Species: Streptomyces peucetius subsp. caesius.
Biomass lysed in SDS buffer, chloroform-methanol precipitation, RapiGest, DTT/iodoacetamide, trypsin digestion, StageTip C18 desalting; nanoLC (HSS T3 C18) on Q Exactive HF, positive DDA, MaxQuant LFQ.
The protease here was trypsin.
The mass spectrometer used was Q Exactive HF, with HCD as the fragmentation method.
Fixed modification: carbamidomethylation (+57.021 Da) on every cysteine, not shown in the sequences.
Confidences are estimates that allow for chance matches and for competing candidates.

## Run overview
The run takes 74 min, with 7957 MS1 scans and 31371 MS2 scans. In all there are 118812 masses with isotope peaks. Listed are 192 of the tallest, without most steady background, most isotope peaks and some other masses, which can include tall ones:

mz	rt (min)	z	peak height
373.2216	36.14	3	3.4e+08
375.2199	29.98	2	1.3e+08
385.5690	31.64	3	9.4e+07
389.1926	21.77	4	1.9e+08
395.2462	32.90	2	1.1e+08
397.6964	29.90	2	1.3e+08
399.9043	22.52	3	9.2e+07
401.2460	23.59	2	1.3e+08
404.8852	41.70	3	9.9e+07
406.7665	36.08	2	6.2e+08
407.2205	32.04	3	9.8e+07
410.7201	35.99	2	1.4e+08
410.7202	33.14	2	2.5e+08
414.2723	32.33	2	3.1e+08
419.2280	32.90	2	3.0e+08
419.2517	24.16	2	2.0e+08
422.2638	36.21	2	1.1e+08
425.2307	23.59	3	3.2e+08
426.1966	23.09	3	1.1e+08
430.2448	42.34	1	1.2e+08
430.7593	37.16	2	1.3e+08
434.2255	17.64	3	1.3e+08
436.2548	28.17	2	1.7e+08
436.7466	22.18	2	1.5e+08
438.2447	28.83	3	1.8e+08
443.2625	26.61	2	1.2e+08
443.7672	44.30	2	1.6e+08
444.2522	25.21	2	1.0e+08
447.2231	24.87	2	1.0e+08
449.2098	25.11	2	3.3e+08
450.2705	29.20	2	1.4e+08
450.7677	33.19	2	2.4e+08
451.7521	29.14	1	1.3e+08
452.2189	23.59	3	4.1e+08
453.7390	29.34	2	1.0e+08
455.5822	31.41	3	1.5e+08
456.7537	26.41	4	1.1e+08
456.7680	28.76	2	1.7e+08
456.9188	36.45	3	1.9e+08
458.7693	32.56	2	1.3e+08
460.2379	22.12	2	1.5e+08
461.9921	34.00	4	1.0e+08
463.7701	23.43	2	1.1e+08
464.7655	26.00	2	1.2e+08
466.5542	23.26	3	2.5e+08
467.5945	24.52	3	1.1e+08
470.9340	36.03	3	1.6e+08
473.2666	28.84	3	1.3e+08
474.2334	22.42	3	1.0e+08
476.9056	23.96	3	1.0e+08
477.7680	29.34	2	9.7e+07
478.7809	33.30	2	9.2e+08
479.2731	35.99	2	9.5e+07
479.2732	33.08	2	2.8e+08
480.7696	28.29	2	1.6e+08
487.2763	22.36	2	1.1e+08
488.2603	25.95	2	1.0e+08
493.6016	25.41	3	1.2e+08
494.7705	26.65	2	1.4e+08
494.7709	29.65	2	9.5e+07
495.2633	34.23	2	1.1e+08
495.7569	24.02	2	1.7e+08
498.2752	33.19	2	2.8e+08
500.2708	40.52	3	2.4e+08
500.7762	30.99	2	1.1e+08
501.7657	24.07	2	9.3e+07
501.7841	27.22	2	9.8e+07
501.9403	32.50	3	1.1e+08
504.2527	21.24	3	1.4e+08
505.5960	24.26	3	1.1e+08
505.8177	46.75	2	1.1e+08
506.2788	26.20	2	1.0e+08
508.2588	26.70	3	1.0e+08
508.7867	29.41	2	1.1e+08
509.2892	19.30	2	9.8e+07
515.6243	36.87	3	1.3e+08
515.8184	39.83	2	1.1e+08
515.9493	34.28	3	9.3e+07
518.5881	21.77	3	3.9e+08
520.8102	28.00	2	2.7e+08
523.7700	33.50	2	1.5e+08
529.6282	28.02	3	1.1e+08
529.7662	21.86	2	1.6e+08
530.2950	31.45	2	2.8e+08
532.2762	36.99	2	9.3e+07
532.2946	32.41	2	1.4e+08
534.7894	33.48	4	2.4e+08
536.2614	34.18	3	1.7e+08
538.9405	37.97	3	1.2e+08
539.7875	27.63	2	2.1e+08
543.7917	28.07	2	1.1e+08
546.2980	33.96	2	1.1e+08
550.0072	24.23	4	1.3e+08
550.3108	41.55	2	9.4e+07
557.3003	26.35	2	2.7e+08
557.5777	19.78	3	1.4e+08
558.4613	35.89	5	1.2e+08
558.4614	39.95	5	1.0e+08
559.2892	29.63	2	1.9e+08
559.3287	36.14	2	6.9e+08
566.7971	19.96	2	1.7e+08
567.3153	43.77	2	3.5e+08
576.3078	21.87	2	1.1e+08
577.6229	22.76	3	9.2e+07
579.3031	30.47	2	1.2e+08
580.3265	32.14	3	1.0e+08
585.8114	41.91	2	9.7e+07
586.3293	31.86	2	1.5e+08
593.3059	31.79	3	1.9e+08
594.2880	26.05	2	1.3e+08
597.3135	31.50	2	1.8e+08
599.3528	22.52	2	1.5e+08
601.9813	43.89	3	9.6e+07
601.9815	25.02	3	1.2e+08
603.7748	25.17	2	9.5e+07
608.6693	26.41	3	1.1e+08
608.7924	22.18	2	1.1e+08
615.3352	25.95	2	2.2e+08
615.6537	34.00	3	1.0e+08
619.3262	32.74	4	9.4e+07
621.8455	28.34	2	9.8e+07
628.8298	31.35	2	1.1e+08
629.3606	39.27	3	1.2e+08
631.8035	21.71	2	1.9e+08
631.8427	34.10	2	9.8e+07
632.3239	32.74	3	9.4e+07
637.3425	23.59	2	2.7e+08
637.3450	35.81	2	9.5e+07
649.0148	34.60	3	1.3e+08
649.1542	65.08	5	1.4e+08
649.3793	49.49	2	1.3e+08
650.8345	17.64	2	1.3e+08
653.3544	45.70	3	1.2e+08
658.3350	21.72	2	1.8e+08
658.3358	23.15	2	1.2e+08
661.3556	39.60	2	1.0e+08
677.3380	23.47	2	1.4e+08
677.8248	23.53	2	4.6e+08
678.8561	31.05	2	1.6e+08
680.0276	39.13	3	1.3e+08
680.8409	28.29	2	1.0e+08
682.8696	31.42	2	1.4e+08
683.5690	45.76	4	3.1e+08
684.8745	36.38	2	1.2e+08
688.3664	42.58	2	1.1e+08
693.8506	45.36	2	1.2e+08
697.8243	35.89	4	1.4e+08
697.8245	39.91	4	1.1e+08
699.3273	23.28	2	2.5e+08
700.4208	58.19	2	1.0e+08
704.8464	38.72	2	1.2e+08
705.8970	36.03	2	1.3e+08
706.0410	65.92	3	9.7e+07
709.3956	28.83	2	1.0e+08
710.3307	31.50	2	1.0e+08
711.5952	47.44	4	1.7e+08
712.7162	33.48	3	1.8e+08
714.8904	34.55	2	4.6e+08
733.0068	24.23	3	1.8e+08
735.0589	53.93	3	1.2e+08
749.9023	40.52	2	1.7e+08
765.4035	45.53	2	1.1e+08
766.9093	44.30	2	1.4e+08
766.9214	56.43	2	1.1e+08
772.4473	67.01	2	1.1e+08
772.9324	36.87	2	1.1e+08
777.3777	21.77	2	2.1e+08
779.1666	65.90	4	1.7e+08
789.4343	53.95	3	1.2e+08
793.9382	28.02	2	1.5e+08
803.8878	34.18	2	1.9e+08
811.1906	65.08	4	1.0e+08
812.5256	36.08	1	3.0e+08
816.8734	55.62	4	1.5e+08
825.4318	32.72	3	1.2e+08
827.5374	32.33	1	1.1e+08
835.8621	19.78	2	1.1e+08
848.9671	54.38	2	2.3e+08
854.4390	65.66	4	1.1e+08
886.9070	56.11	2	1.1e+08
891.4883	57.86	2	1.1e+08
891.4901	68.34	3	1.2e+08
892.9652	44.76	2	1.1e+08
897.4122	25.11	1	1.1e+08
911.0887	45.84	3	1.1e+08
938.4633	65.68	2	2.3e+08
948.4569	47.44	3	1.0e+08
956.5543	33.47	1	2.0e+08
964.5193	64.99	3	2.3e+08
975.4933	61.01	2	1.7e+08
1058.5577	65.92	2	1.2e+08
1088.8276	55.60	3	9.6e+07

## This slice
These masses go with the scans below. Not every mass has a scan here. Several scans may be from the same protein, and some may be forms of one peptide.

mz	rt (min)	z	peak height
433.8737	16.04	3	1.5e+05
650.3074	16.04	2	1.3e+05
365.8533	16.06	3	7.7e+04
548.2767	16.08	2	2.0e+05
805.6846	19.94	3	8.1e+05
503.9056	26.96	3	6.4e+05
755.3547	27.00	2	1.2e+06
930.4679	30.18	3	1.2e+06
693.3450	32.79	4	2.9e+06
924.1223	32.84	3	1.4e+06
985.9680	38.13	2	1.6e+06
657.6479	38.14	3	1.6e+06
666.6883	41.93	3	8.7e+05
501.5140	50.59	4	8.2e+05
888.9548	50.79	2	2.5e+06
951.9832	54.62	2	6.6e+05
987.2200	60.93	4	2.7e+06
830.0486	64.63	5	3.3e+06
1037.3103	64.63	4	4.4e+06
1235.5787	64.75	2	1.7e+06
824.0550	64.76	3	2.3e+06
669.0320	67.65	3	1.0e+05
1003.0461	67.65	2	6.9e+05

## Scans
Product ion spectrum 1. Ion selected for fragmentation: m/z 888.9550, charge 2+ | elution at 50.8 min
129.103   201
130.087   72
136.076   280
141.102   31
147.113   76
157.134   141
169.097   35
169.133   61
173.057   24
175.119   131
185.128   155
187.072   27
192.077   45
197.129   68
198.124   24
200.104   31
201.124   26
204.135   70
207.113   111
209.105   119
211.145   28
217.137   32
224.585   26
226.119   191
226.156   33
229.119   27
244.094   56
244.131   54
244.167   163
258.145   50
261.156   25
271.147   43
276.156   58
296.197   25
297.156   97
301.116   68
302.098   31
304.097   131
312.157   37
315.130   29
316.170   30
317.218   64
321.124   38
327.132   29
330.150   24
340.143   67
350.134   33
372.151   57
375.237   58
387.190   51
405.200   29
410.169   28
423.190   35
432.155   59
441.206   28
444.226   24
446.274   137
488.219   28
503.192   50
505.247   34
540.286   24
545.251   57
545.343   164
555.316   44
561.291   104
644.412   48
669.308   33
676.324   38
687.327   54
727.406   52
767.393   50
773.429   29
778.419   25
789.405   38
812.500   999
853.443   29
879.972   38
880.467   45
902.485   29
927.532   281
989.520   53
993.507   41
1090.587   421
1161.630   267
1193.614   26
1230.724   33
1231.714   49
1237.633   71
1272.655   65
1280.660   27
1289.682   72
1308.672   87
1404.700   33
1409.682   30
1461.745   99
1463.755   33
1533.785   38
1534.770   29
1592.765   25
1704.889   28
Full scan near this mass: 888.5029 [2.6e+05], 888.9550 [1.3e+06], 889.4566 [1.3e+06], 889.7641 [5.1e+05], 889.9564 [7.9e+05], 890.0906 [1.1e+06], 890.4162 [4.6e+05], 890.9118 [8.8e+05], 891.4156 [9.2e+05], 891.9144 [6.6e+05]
Peaks accounted for: 175.119 [y1], 375.237 [y3], 446.274 [y4], 545.343 [y5], 644.412 [y6], 812.500 [y8], 927.532 [y9], 1090.587 [y10], 1161.630 [y11], 1289.682 [y12], 1404.700 [y13], 1461.745 [y14], 1592.765 [y15], 853.443 [y16^2], 185.128 [b2], 316.170 [b3], 488.219 [b5], 687.327 [b7], 1272.655 [y12-17], 669.308 [b7-18], 157.134 [a2], 141.102 [internal PA-28], 169.097 [internal PA], 173.057 [internal GD], 200.104 [internal QA], 201.124 [internal SI], 244.094 [internal DQ], 258.145 [internal VAS], 301.116 [internal GDQ], 304.097 [internal MGD], 315.130 [internal DQA], 350.134 [internal AYD], 372.151 [internal GDQA], 432.155 [internal MGDQ], 136.076 [imm(Y)]
Leading candidate: ALMGDQAYDPAVVASIR, confident

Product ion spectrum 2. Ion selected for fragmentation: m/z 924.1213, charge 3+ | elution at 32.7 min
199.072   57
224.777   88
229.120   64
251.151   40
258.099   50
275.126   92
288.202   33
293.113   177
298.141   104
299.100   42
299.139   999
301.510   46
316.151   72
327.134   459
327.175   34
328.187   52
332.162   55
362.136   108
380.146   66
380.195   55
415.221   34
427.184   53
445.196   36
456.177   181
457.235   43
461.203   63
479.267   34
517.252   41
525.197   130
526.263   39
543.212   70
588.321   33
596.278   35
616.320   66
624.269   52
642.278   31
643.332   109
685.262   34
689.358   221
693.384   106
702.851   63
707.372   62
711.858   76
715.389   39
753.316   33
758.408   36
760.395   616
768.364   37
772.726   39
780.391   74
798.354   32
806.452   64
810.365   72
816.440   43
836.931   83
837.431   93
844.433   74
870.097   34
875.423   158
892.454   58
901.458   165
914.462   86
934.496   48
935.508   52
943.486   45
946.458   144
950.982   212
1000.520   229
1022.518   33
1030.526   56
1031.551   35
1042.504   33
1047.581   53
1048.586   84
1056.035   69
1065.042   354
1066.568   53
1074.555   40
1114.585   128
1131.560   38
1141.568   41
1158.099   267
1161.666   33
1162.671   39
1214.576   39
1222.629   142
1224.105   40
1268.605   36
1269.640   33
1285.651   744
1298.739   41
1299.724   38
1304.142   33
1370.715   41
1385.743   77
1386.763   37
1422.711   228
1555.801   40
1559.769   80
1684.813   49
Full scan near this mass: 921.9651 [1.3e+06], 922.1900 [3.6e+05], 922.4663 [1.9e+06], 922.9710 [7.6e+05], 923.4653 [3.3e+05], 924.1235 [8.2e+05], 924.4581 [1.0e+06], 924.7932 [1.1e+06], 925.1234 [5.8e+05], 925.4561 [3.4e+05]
Peaks accounted for: 689.358 [y7], 760.395 [y8], 875.423 [y9], 946.458 [y10], 1074.555 [y11], 1285.651 [y13], 643.332 [y13^2], 1422.711 [y14], 711.858 [y14^2], 1559.769 [y15], 780.391 [y15^2], 836.931 [y16^2], 901.458 [y17^2], 950.982 [y18^2], 1000.520 [y19^2], 1065.042 [y20^2], 1114.585 [y21^2], 1158.099 [y22^2], 1304.142 [y24^2], 327.134 [b2], 456.177 [b3], 543.212 [b4], 642.278 [b5], 702.851 [y14-18^2], 892.454 [y17-18^2], 1056.035 [y20-18^2], 525.197 [b4-18], 624.269 [b5-18], 753.316 [b6-18], 299.139 [a2], 229.120 [internal VE], 251.151 [internal LH], 275.126 [internal HH], 293.113 [internal YE], 298.141 [internal ESV-18], 316.151 [internal ESV], 328.187 [internal VEV], 362.136 [internal YES-18], 380.146 [internal YES], 380.195 [internal ELH], 415.221 [internal SVEV], 445.196 [internal ESVE], 517.252 [internal ELHH], 526.263 [internal PNKAD], 837.431 [y16^2 iso1]
Leading candidate: YYESVEVVELHHPNKADAPSGTATR, confident

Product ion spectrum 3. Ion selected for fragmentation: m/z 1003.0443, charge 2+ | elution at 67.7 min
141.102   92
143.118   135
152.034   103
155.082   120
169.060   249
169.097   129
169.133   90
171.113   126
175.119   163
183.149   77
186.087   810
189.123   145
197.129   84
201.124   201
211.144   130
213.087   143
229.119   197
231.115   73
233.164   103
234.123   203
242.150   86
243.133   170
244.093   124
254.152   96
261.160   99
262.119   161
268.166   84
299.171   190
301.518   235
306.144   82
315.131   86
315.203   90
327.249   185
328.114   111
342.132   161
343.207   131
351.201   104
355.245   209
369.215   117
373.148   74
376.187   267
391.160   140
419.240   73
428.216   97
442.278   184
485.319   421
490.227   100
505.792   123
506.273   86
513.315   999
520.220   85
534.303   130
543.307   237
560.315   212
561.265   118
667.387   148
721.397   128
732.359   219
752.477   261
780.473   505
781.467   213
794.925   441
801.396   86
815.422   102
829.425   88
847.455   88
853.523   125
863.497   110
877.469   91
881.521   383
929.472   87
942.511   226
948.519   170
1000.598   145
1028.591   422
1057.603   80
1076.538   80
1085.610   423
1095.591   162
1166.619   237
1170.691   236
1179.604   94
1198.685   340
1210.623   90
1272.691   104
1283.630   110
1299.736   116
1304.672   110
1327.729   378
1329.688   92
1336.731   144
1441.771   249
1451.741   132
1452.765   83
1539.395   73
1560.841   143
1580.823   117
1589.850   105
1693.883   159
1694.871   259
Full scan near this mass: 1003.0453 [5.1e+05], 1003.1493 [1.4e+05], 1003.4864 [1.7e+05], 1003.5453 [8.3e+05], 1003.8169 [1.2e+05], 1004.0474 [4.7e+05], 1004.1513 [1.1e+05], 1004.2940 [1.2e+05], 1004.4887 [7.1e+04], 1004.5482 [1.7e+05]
Peaks accounted for: 189.123 [y2], 355.245 [b3], 442.278 [b4], 513.315 [b5], 667.387 [b7], 780.473 [b8], 881.521 [b9], 1028.591 [b10], 1085.610 [b11], 543.307 [b11^2], 1198.685 [b12], 1327.729 [b13], 1441.771 [b14], 721.397 [b14^2], 794.925 [b15^2], 171.113 [y2-18], 505.792 [b10-18^2], 534.303 [b11-18^2], 327.249 [a3], 485.319 [a5], 752.477 [a8], 853.523 [a9], 1000.598 [a10], 1299.736 [a13], 268.166 [internal PGL], 306.144 [internal TFG], 369.215 [internal PGLT], 373.148 [internal ENF-18], 376.187 [internal FLD], 391.160 [internal ENF], 490.227 [internal NFLD]
Leading candidate: RVVSAPGLTFGLENFLDLG, confident
Further peaks fit a co-eluting peptide: GQIEPDDAMEEVLEDAVAFAGVSKYPAR, charge 3, m/z 1003.15; its peaks: 175.119 [y1], 186.087 [b2], 299.171 [b3], 343.207 [y3], 428.216 [b4], 506.273 [y4], 1095.591 [y10], 1336.731 [y13], 1693.883 [y16]

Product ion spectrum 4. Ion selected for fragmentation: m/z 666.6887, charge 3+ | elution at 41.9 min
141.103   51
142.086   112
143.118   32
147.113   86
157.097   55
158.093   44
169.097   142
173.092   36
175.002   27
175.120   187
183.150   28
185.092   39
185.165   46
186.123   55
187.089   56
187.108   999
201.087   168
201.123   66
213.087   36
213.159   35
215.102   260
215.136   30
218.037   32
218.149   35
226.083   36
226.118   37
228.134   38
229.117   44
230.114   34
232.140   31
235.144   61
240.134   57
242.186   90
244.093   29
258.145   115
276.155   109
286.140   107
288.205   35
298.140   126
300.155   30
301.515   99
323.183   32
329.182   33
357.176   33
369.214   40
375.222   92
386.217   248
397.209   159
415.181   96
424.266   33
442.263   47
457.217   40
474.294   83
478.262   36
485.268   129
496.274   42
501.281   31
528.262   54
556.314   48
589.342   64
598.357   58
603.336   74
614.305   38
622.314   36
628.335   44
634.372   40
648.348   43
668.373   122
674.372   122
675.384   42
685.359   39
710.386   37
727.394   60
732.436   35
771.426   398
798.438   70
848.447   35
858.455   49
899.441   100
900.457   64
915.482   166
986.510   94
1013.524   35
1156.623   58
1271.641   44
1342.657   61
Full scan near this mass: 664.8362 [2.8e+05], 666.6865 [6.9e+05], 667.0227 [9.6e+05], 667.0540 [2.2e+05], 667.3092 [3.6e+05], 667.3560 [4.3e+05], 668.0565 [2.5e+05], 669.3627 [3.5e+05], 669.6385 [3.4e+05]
Peaks accounted for: 147.113 [y1], 276.155 [y2], 375.222 [y3], 474.294 [y4], 603.336 [y5], 674.372 [y6], 771.426 [y7], 386.217 [y7^2], 858.455 [y8], 915.482 [y9], 986.510 [y10], 1156.623 [y12], 1271.641 [y13], 215.102 [b2], 286.140 [b3], 415.181 [b4], 528.262 [b5], 727.394 [b7], 899.441 [b9], 614.305 [b13^2], 329.182 [y6-17^2], 848.447 [y17-17^2], 710.386 [b7-17], 187.108 [a2], 258.145 [a3], 141.103 [internal PA-28], 157.097 [internal SP-28], 169.097 [internal PA], 173.092 [internal AE-28], 185.092 [internal SP], 201.087 [internal AE], 201.123 [internal EV-28], 229.117 [internal EV], 242.186 [internal LK], 244.093 [internal AN[Deamidated]G], 298.140 [internal PAE], 300.155 [internal VAE], 357.176 [internal AN[Deamidated]GL], 397.209 [internal PAEV], 442.263 [internal AELK], 496.274 [internal PAEVV]
Leading candidate: DVAELKAN[Deamidated]GLAGSPAEVVEK, confident

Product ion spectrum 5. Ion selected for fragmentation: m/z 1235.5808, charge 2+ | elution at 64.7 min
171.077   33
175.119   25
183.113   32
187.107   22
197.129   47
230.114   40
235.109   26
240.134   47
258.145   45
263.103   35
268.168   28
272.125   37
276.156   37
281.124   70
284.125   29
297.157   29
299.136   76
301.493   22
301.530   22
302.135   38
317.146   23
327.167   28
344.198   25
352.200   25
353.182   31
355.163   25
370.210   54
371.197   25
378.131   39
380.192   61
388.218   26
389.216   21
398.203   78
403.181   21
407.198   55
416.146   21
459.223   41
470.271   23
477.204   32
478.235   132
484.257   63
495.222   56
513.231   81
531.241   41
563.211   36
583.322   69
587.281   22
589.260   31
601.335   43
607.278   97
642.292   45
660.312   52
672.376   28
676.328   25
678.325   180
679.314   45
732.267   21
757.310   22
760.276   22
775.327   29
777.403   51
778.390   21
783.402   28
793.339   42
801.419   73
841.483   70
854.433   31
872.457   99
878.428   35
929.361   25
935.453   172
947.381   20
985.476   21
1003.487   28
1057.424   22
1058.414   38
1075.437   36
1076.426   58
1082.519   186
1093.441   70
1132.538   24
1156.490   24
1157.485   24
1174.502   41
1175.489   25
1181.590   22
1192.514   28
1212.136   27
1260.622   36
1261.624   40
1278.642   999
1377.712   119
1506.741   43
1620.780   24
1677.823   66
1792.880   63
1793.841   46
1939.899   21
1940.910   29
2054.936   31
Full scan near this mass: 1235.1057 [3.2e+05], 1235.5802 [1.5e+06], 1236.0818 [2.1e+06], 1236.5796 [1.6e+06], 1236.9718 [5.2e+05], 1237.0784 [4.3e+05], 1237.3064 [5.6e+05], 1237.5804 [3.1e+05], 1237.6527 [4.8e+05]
Peaks accounted for: 276.156 [y2], 407.198 [y3], 478.235 [y4], 607.278 [y5], 878.428 [y8], 935.453 [y9], 1082.519 [y10], 1181.590 [y11], 1278.642 [y12], 1377.712 [y13], 1506.741 [y14], 1620.780 [y15], 1677.823 [y16], 1939.899 [y18], 2054.936 [y19], 230.114 [b3], 317.146 [b4], 531.241 [b6], 793.339 [b8], 1093.441 [b11], 1192.514 [b12], 258.145 [y2-18], 589.260 [y5-18], 1260.622 [y12-18], 1261.624 [y12-17], 299.136 [b4-18], 398.203 [b5-18], 513.231 [b6-18], 775.327 [b8-18], 947.381 [b10-17], 1075.437 [b11-18], 1076.426 [b11-17], 1174.502 [b12-18], 1175.489 [b12-17], 187.107 [internal SV], 197.129 [internal VP], 235.109 [internal DF-28], 263.103 [internal DF], 272.125 [internal AEA], 284.125 [internal SVD-18], 302.135 [internal SVD], 344.198 [internal PVF], 378.131 [internal DFD], 403.181 [internal TSVD], 416.146 [internal DGNE], 601.335 [internal PVFGTV], 1940.910 [y18 iso1]
Leading candidate: AGTSVDFDGNEVPVFGTVAEAMEK, confident

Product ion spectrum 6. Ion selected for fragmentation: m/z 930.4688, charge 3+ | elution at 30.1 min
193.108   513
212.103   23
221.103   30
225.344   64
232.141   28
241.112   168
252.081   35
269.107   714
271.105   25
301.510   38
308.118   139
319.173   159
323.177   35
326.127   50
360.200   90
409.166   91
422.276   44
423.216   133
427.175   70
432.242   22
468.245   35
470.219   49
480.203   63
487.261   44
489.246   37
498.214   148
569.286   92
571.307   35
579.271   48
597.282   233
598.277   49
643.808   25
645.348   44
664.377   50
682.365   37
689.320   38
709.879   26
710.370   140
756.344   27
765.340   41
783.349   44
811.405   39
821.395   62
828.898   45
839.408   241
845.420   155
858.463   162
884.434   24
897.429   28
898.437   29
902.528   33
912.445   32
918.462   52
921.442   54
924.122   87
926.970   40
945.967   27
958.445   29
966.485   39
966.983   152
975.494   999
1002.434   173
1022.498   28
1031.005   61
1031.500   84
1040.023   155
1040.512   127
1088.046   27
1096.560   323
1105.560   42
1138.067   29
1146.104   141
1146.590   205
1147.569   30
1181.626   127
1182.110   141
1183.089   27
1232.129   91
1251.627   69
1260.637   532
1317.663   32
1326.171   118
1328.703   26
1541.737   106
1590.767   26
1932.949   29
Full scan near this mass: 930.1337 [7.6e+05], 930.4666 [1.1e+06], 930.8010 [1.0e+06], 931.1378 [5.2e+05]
Peaks accounted for: 232.141 [y2], 360.200 [y3], 489.246 [y4], 645.348 [y5], 323.177 [y5^2], 845.420 [y7], 423.216 [y7^2], 643.808 [y11^2], 828.898 [y14^2], 926.970 [y16^2], 975.494 [y17^2], 1040.023 [y18^2], 1096.560 [y19^2], 1146.104 [y20^2], 1181.626 [y21^2], 1232.129 [y22^2], 1260.637 [y23^2], 1326.171 [y24^2], 269.107 [b2], 326.127 [b3], 427.175 [b4], 498.214 [b5], 597.282 [b6], 710.370 [b7], 839.408 [b8], 756.344 [y13-17^2], 1932.949 [y17-17], 966.485 [y17-18^2], 966.983 [y17-17^2], 1031.005 [y18-18^2], 1031.500 [y18-17^2], 1088.046 [y19-17^2], 1251.627 [y23-18^2], 1317.663 [y24-17^2], 308.118 [b3-18], 409.166 [b4-18], 480.203 [b5-18], 579.271 [b6-18], 821.395 [b8-18], 918.462 [b9-18], 241.112 [a2], 470.219 [a5], 569.286 [a6], 924.122 [precursor-18^3], 212.103 [internal NP], 422.276 [internal PPVK], 664.377 [internal PPVKQN]
Leading candidate: HMGTAVLEPPVKQNPTQDAEREQGR picked at isotope +1, confident

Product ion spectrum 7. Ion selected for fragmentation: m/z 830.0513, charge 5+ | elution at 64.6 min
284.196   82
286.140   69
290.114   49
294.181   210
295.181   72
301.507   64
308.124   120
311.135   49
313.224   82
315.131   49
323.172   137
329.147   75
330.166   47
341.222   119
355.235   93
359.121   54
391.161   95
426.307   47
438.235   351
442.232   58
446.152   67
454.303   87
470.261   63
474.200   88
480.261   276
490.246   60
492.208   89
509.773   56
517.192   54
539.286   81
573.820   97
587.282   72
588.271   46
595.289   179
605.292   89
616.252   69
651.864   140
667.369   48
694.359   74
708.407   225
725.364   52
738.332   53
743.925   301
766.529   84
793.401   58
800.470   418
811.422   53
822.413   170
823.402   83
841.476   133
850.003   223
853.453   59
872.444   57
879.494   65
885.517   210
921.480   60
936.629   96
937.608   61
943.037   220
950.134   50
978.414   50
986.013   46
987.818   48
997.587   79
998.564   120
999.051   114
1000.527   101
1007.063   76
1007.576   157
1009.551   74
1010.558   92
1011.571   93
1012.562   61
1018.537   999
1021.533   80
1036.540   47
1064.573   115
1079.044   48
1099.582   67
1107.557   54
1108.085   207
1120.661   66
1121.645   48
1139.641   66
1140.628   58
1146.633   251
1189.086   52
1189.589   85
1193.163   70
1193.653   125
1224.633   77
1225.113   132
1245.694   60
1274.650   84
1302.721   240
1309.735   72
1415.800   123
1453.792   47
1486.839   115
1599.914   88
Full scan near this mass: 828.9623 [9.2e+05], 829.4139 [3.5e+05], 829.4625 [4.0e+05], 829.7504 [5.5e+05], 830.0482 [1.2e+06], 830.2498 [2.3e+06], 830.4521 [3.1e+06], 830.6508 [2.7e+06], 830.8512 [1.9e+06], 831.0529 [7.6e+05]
Peaks accounted for: 294.181 [y2], 480.261 [y3], 595.289 [y4], 694.359 [y5], 822.413 [y7], 921.480 [y8], 1018.537 [y9], 509.773 [y9^2], 1146.633 [y10], 573.820 [y10^2], 1245.694 [y11], 1302.721 [y12], 651.864 [y12^2], 1415.800 [y13], 708.407 [y13^2], 1486.839 [y14], 743.925 [y14^2], 1599.914 [y15], 800.470 [y15^2], 850.003 [y16^2], 885.517 [y17^2], 943.037 [y18^2], 1007.063 [y19^2], 1064.573 [y20^2], 1108.085 [y21^2], 308.124 [b3], 738.332 [b7], 1189.086 [b22^2], 1000.527 [y9-18], 1099.582 [y21-17^2], 290.114 [b3-18], 391.161 [b4-18], 492.208 [b5-18], 605.292 [b6-18], 978.414 [b9-18], 284.196 [internal LGL], 286.140 [internal DAV], 315.131 [internal QDA], 330.166 [internal TID], 355.235 [internal AVLA], 359.121 [internal DQD], 446.152 [internal SDQD], 539.286 [internal PVGAVD], 1189.589 [b22^2 iso1]
Leading candidate: YGSTTIDEEPKKVVTLGLSDQDAVLALGVKPVGAVDWFK, confident

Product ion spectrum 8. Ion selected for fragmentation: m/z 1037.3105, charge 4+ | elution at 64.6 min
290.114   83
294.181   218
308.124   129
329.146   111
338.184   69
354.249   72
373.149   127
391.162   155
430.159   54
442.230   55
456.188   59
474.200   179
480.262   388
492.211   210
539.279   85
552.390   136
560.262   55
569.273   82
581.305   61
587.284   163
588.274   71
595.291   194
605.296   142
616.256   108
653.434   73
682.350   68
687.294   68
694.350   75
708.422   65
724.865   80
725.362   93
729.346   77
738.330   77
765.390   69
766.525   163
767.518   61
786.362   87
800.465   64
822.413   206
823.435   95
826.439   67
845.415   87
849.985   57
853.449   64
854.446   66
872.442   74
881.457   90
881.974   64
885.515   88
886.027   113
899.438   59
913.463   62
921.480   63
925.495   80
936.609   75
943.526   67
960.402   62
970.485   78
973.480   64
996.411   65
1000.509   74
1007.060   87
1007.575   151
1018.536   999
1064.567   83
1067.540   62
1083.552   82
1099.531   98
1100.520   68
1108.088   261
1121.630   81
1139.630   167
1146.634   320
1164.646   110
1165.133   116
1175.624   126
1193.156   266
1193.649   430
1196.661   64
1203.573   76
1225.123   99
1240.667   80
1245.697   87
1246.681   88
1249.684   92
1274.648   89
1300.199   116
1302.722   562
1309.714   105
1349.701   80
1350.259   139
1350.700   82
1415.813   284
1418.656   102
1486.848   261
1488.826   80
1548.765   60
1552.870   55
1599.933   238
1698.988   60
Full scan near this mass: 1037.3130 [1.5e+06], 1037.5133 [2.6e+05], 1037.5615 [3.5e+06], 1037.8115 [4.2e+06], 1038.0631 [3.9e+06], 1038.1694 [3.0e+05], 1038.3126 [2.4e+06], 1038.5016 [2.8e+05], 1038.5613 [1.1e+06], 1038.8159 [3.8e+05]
The same neutral mass as scan 7, at another charge and at about the same time. Shared peaks include that scan's y14, y15, y15^2, y16^2, y17^2, y19^2, y20^2 and y21^2.
Peaks accounted for: 294.181 [y2], 480.262 [y3], 595.291 [y4], 694.350 [y5], 765.390 [y6], 822.413 [y7], 921.480 [y8], 1018.536 [y9], 1146.634 [y10], 1245.697 [y11], 1302.722 [y12], 1415.813 [y13], 1486.848 [y14], 1599.933 [y15], 800.465 [y15^2], 1698.988 [y16], 849.985 [y16^2], 885.515 [y17^2], 1007.060 [y19^2], 1064.567 [y20^2], 1108.088 [y21^2], 1164.646 [y22^2], 1193.156 [y23^2], 1249.684 [y24^2], 1300.199 [y25^2], 1246.681 [y35^3], 308.124 [b3], 738.330 [b7], 996.411 [b9], 724.865 [b13^2], 881.457 [b16^2], 1067.540 [b20^2], 1000.509 [y9-18], 1240.667 [y24-18^2], 290.114 [b3-18], 391.162 [b4-18], 492.211 [b5-18], 605.296 [b6-18], 354.249 [internal PKK], 430.159 [internal DQDA], 539.279 [internal PVGAVD], 653.434 [internal PKKVVT], 725.362 [b13^2 iso1], 1193.649 [y23^2 iso1]
Leading candidate: YGSTTIDEEPKKVVTLGLSDQDAVLALGVKPVGAVDWFK, confident

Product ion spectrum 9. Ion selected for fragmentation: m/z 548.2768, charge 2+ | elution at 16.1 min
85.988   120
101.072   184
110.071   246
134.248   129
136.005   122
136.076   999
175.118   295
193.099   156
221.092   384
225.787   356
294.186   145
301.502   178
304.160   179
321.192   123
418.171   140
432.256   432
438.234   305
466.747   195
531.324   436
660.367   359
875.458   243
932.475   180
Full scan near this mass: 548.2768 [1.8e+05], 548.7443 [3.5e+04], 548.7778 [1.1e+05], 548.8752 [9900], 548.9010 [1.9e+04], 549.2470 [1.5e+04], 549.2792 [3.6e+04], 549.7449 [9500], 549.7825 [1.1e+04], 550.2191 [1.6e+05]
Peaks accounted for: 175.118 [y1], 304.160 [y2], 432.256 [y3], 531.324 [y4], 660.367 [y5], 875.458 [y7], 438.234 [y7^2], 932.475 [y8], 466.747 [y8^2], 221.092 [b2], 418.171 [b4-18], 193.099 [a2], 101.072 [imm(Q)], 136.076 [imm(Y)]
Leading candidate: YGSQEVKER, confident

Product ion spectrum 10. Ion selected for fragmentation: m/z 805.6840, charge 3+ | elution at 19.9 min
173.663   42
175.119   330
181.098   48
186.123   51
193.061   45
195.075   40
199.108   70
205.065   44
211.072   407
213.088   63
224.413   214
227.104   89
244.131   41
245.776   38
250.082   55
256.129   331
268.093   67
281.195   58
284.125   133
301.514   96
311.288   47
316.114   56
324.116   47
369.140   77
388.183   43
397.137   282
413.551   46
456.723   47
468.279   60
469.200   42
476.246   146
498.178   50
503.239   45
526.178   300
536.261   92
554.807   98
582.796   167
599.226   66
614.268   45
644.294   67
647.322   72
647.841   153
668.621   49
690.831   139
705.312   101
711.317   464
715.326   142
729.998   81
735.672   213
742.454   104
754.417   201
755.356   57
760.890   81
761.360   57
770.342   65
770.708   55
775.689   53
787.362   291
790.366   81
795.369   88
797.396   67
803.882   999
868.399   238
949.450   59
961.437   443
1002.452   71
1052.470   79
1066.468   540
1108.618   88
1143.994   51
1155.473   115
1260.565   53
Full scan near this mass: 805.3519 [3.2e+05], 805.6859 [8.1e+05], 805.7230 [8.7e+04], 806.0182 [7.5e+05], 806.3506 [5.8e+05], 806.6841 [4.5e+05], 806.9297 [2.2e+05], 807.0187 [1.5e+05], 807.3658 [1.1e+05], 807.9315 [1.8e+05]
Peaks accounted for: none made
Leading candidate: no reliable match

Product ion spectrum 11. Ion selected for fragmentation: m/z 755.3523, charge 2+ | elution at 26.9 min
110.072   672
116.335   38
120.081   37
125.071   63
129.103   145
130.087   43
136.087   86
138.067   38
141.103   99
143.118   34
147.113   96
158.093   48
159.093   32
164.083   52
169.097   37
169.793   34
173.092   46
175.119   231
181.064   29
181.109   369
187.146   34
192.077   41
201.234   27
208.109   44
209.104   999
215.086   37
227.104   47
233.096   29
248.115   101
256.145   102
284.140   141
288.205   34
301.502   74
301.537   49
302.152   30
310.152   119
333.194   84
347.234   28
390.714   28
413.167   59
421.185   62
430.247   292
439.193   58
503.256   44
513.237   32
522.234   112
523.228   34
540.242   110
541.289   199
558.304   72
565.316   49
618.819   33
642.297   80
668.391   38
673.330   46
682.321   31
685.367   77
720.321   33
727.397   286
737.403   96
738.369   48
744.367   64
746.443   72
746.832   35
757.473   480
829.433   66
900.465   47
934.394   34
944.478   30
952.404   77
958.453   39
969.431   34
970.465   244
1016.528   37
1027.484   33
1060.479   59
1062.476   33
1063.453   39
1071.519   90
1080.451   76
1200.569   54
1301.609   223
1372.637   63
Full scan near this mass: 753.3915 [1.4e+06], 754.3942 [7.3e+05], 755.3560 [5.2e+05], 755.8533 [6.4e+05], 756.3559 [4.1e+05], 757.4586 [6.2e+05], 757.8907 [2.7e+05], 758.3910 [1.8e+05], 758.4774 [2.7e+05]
Peaks accounted for: 147.113 [y1], 333.194 [y2], 430.247 [y3], 558.304 [y4], 673.330 [y5], 744.367 [y6], 970.465 [y8], 1071.519 [y9], 1200.569 [y10], 1301.609 [y11], 1372.637 [y12], 209.104 [b2], 310.152 [b3], 439.193 [b4], 540.242 [b5], 952.404 [b9], 1080.451 [b10], 129.103 [y1-18], 130.087 [y1-17], 642.297 [y11-18^2], 421.185 [b4-18], 522.234 [b5-18], 934.394 [b9-18], 1063.453 [b10-17], 181.109 [a2], 746.832 [precursor-17^2], 173.092 [internal AT], 227.104 [internal PE], 256.145 [internal PW-28], 284.140 [internal PW], 413.167 [internal PEAD], 110.072 [imm(H)], 159.093 [imm(W)]
Leading candidate: HATETPEADQPWK, confident

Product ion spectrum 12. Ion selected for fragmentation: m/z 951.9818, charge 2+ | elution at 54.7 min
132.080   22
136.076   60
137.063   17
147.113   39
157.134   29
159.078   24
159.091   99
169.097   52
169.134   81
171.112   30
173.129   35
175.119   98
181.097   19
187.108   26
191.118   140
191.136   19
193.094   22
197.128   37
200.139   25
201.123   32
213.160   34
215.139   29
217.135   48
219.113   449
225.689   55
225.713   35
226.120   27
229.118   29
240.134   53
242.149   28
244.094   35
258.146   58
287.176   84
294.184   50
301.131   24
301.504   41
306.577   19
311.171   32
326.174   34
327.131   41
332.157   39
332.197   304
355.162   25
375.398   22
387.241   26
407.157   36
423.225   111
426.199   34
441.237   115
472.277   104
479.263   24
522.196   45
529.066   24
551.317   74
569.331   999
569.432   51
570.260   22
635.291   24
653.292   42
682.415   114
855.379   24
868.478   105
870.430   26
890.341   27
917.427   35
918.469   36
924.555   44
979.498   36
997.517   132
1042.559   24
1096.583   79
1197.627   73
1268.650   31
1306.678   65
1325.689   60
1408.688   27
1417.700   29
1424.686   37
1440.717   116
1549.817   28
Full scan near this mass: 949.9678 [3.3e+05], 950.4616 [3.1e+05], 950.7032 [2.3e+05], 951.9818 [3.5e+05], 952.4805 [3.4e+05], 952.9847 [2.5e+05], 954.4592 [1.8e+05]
Peaks accounted for: 147.113 [y1], 472.277 [y4], 569.331 [y5], 682.415 [y6], 868.478 [y8], 997.517 [y9], 1096.583 [y10], 1197.627 [y11], 1325.689 [y13], 1440.717 [y14], 219.113 [b2], 332.197 [b3], 635.291 [b6], 258.146 [y2-18], 551.317 [y5-18], 979.498 [y9-18], 191.118 [a2], 169.134 [internal PV-28], 173.129 [internal TV-28], 197.128 [internal PV], 201.123 [internal TV], 229.118 [internal VE], 244.094 [internal N[Deamidated]GA], 294.184 [internal PPV], 326.174 [internal PVE], 423.225 [internal PPVE]
Leading candidate: FALMN[Deamidated]GATVEGELPPVEK, probable

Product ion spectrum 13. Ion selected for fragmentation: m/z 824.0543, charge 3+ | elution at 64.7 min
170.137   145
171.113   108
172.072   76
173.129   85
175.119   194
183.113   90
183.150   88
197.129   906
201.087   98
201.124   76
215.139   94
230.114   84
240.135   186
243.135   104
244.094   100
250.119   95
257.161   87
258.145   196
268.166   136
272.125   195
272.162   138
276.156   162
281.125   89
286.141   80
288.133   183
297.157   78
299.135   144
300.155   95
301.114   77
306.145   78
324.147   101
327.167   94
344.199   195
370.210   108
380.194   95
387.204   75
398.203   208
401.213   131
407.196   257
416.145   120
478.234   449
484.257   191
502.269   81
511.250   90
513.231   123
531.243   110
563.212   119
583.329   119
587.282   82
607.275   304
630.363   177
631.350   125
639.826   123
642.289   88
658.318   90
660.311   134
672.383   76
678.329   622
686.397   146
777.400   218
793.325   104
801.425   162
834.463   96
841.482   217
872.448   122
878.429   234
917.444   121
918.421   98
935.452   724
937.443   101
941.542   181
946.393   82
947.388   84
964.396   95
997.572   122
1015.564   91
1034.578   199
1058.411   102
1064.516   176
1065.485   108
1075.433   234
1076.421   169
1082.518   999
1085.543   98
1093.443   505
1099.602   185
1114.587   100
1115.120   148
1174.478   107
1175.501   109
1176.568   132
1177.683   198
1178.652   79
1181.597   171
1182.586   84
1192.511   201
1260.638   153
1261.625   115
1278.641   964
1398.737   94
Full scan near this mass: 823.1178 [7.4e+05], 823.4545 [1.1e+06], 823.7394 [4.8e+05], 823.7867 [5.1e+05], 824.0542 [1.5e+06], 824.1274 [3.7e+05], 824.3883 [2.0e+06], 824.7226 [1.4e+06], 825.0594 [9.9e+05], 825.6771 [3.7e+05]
The same neutral mass as scan 5, in a different charge state and at about the same time. The peaks in common include that scan's y3, y4, y5, y8, y9, y10, y11 and y12.
Peaks accounted for: 276.156 [y2], 407.196 [y3], 478.234 [y4], 607.275 [y5], 878.429 [y8], 935.452 [y9], 1082.518 [y10], 1181.597 [y11], 1278.641 [y12], 639.826 [y12^2], 230.114 [b3], 531.243 [b6], 964.396 [b10], 1093.443 [b11], 1192.511 [b12], 258.145 [y2-18], 380.194 [y7-18^2], 917.444 [y9-18], 918.421 [y9-17], 1064.516 [y10-18], 1065.485 [y10-17], 1260.638 [y12-18], 1261.625 [y12-17], 299.135 [b4-18], 398.203 [b5-18], 513.231 [b6-18], 946.393 [b10-18], 1075.433 [b11-18], 1076.421 [b11-17], 171.113 [internal VA], 172.072 [internal GN], 173.129 [internal TV-28], 183.113 [internal TV-18], 197.129 [internal VP], 201.087 [internal AE], 201.124 [internal TV], 244.094 [internal NE], 272.125 [internal AEA], 272.162 [internal TVA], 288.133 [internal FGT-18], 300.155 [internal VAE], 301.114 [internal GNE], 306.145 [internal FGT], 344.199 [internal PVF], 416.145 [internal DGNE], 502.269 [internal PVFGT], 947.388 [b10-18 iso1]
Leading candidate: AGTSVDFDGNEVPVFGTVAEAMEK, confident

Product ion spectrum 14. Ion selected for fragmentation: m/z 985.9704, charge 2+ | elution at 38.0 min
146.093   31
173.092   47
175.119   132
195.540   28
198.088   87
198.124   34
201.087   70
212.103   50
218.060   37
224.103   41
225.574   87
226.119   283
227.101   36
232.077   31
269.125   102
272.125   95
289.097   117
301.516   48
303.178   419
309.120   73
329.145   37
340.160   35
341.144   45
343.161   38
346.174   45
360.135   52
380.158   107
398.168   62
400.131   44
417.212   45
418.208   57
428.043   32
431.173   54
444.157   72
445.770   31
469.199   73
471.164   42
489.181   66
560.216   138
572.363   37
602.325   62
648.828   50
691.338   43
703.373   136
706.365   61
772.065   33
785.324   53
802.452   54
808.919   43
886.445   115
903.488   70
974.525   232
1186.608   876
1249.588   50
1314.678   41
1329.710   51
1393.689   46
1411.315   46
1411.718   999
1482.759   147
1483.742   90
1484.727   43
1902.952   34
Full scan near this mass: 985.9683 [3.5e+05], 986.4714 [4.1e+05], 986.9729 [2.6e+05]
Peaks accounted for: 175.119 [y1], 303.178 [y3], 418.208 [y4], 602.325 [y6], 703.373 [y7], 802.452 [y8], 903.488 [y9], 974.525 [y10], 1186.608 [y12], 1314.678 [y13], 1411.718 [y14], 706.365 [y14^2], 1482.759 [y15], 201.087 [b2], 272.125 [b3], 329.145 [b4], 489.181 [b5], 560.216 [b6], 785.324 [b8], 648.828 [y13-18^2], 1393.689 [y14-18], 471.164 [b5-18], 173.092 [a2], 198.124 [internal PQ-28], 218.060 [internal GC], 226.119 [internal PQ], 232.077 [internal CA], 289.097 [internal AGC], 341.144 [internal QPD], 360.135 [internal AGCA]
Leading candidate: AEAGCAPQPDATVTALDGAR, confident

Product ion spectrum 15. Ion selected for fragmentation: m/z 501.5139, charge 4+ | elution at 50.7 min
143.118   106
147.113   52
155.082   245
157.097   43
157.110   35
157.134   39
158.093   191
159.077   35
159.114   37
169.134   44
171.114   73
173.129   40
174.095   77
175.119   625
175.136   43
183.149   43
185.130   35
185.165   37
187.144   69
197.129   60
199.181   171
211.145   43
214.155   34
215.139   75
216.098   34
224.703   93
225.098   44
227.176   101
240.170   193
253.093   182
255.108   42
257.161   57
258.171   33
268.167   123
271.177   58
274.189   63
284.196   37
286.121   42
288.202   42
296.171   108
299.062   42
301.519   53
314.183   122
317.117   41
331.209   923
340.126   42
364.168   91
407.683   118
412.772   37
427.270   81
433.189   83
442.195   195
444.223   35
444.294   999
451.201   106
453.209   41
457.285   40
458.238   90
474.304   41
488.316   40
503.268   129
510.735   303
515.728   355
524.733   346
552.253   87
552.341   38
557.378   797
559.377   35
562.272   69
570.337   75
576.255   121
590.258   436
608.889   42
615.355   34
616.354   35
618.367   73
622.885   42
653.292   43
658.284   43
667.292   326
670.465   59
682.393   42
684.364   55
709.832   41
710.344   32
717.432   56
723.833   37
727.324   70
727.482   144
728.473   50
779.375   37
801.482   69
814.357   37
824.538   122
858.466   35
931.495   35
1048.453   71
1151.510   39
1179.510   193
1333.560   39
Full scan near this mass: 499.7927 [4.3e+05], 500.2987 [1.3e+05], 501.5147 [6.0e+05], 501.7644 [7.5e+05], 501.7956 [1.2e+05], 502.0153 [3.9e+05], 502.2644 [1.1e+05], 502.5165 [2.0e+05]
Peaks accounted for: 175.119 [y1], 274.189 [y2], 331.209 [y3], 444.294 [y4], 557.378 [y5], 670.465 [y6], 727.482 [y7], 824.538 [y8], 412.772 [y8^2], 253.093 [b2], 340.126 [b3], 453.209 [b4], 727.324 [b6], 364.168 [b6^2], 814.357 [b7], 407.683 [b7^2], 451.201 [b8^2], 1048.453 [b9], 524.733 [b9^2], 1179.510 [b10], 667.292 [b12^2], 723.833 [b13^2], 157.110 [y1-18], 158.093 [y1-17], 257.161 [y2-17], 314.183 [y3-17], 427.270 [y4-17], 442.195 [b8-18^2], 515.728 [b9-18^2], 658.284 [b12-18^2], 225.098 [a2], 1151.510 [a10], 143.118 [internal GI-28], 155.082 [internal PG], 157.097 [internal GV], 171.114 [internal GI], 199.181 [internal IL-28], 227.176 [internal IL], 268.167 [internal PGI], 284.196 [internal GIL], 286.121 [internal MPG], 433.189 [internal FMPG]
Leading candidate: HDSLHHSSFMPGILLGVR, confident

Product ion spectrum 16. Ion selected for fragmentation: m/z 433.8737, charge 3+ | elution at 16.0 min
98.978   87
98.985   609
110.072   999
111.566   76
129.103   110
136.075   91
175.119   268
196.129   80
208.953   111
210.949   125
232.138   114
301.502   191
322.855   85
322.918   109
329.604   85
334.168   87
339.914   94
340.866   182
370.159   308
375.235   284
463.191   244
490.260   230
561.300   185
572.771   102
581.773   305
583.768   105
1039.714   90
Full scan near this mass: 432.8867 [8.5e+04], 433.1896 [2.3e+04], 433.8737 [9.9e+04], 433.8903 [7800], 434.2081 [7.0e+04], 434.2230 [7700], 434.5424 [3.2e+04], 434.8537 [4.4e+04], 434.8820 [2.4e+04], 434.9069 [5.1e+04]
Peaks accounted for: 175.119 [y1], 375.235 [y3], 490.260 [y4], 561.300 [y5], 581.773 [y11^2], 370.159 [b7^2], 463.191 [b9^2], 572.771 [y11-18^2], 110.072 [imm(H)]
Leading candidate: HGRDGTDADLSR, probable

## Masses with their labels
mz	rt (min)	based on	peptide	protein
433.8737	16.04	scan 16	HGRDGTDADLSR	-
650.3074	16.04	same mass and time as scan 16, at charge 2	HGRDGTDADLSR	-
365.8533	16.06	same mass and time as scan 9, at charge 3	YGSQEVKER	Acyl-CoA dehydrogenase family protein (A0ABY6IGC8)
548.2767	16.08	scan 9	YGSQEVKER	Acyl-CoA dehydrogenase family protein (A0ABY6IGC8)
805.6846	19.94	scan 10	no label	-
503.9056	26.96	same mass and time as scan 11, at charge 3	HATETPEADQPWK	-
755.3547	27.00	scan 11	HATETPEADQPWK	-
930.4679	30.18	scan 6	HMGTAVLEPPVKQNPTQDAEREQGR picked at isotope +1	-
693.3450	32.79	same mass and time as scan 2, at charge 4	YYESVEVVELHHPNKADAPSGTATR	dapB
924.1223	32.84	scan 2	YYESVEVVELHHPNKADAPSGTATR	dapB
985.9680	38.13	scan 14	AEAGCAPQPDATVTALDGAR	dapB
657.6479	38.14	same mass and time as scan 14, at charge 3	AEAGCAPQPDATVTALDGAR	dapB
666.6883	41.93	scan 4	DVAELKAN[Deamidated]GLAGSPAEVVEK	-
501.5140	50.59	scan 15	HDSLHHSSFMPGILLGVR	dapB
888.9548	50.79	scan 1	ALMGDQAYDPAVVASIR	-
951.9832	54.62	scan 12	FALMN[Deamidated]GATVEGELPPVEK	-
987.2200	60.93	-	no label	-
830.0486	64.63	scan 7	YGSTTIDEEPKKVVTLGLSDQDAVLALGVKPVGAVDWFK	-
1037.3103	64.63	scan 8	YGSTTIDEEPKKVVTLGLSDQDAVLALGVKPVGAVDWFK	-
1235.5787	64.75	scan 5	AGTSVDFDGNEVPVFGTVAEAMEK	-
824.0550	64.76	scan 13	AGTSVDFDGNEVPVFGTVAEAMEK	-
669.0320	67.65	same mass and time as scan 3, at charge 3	RVVSAPGLTFGLENFLDLG	dapB
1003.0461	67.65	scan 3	RVVSAPGLTFGLENFLDLG	dapB

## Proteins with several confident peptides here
- Scans 2, 3, 14 and 15: 4 peptides of 4-hydroxy-tetrahydrodipicolinate reductase (dapB, A0ABY6ICP3). These scans cover residues 125-149, 159-178 and 214-250 of its 250 residues.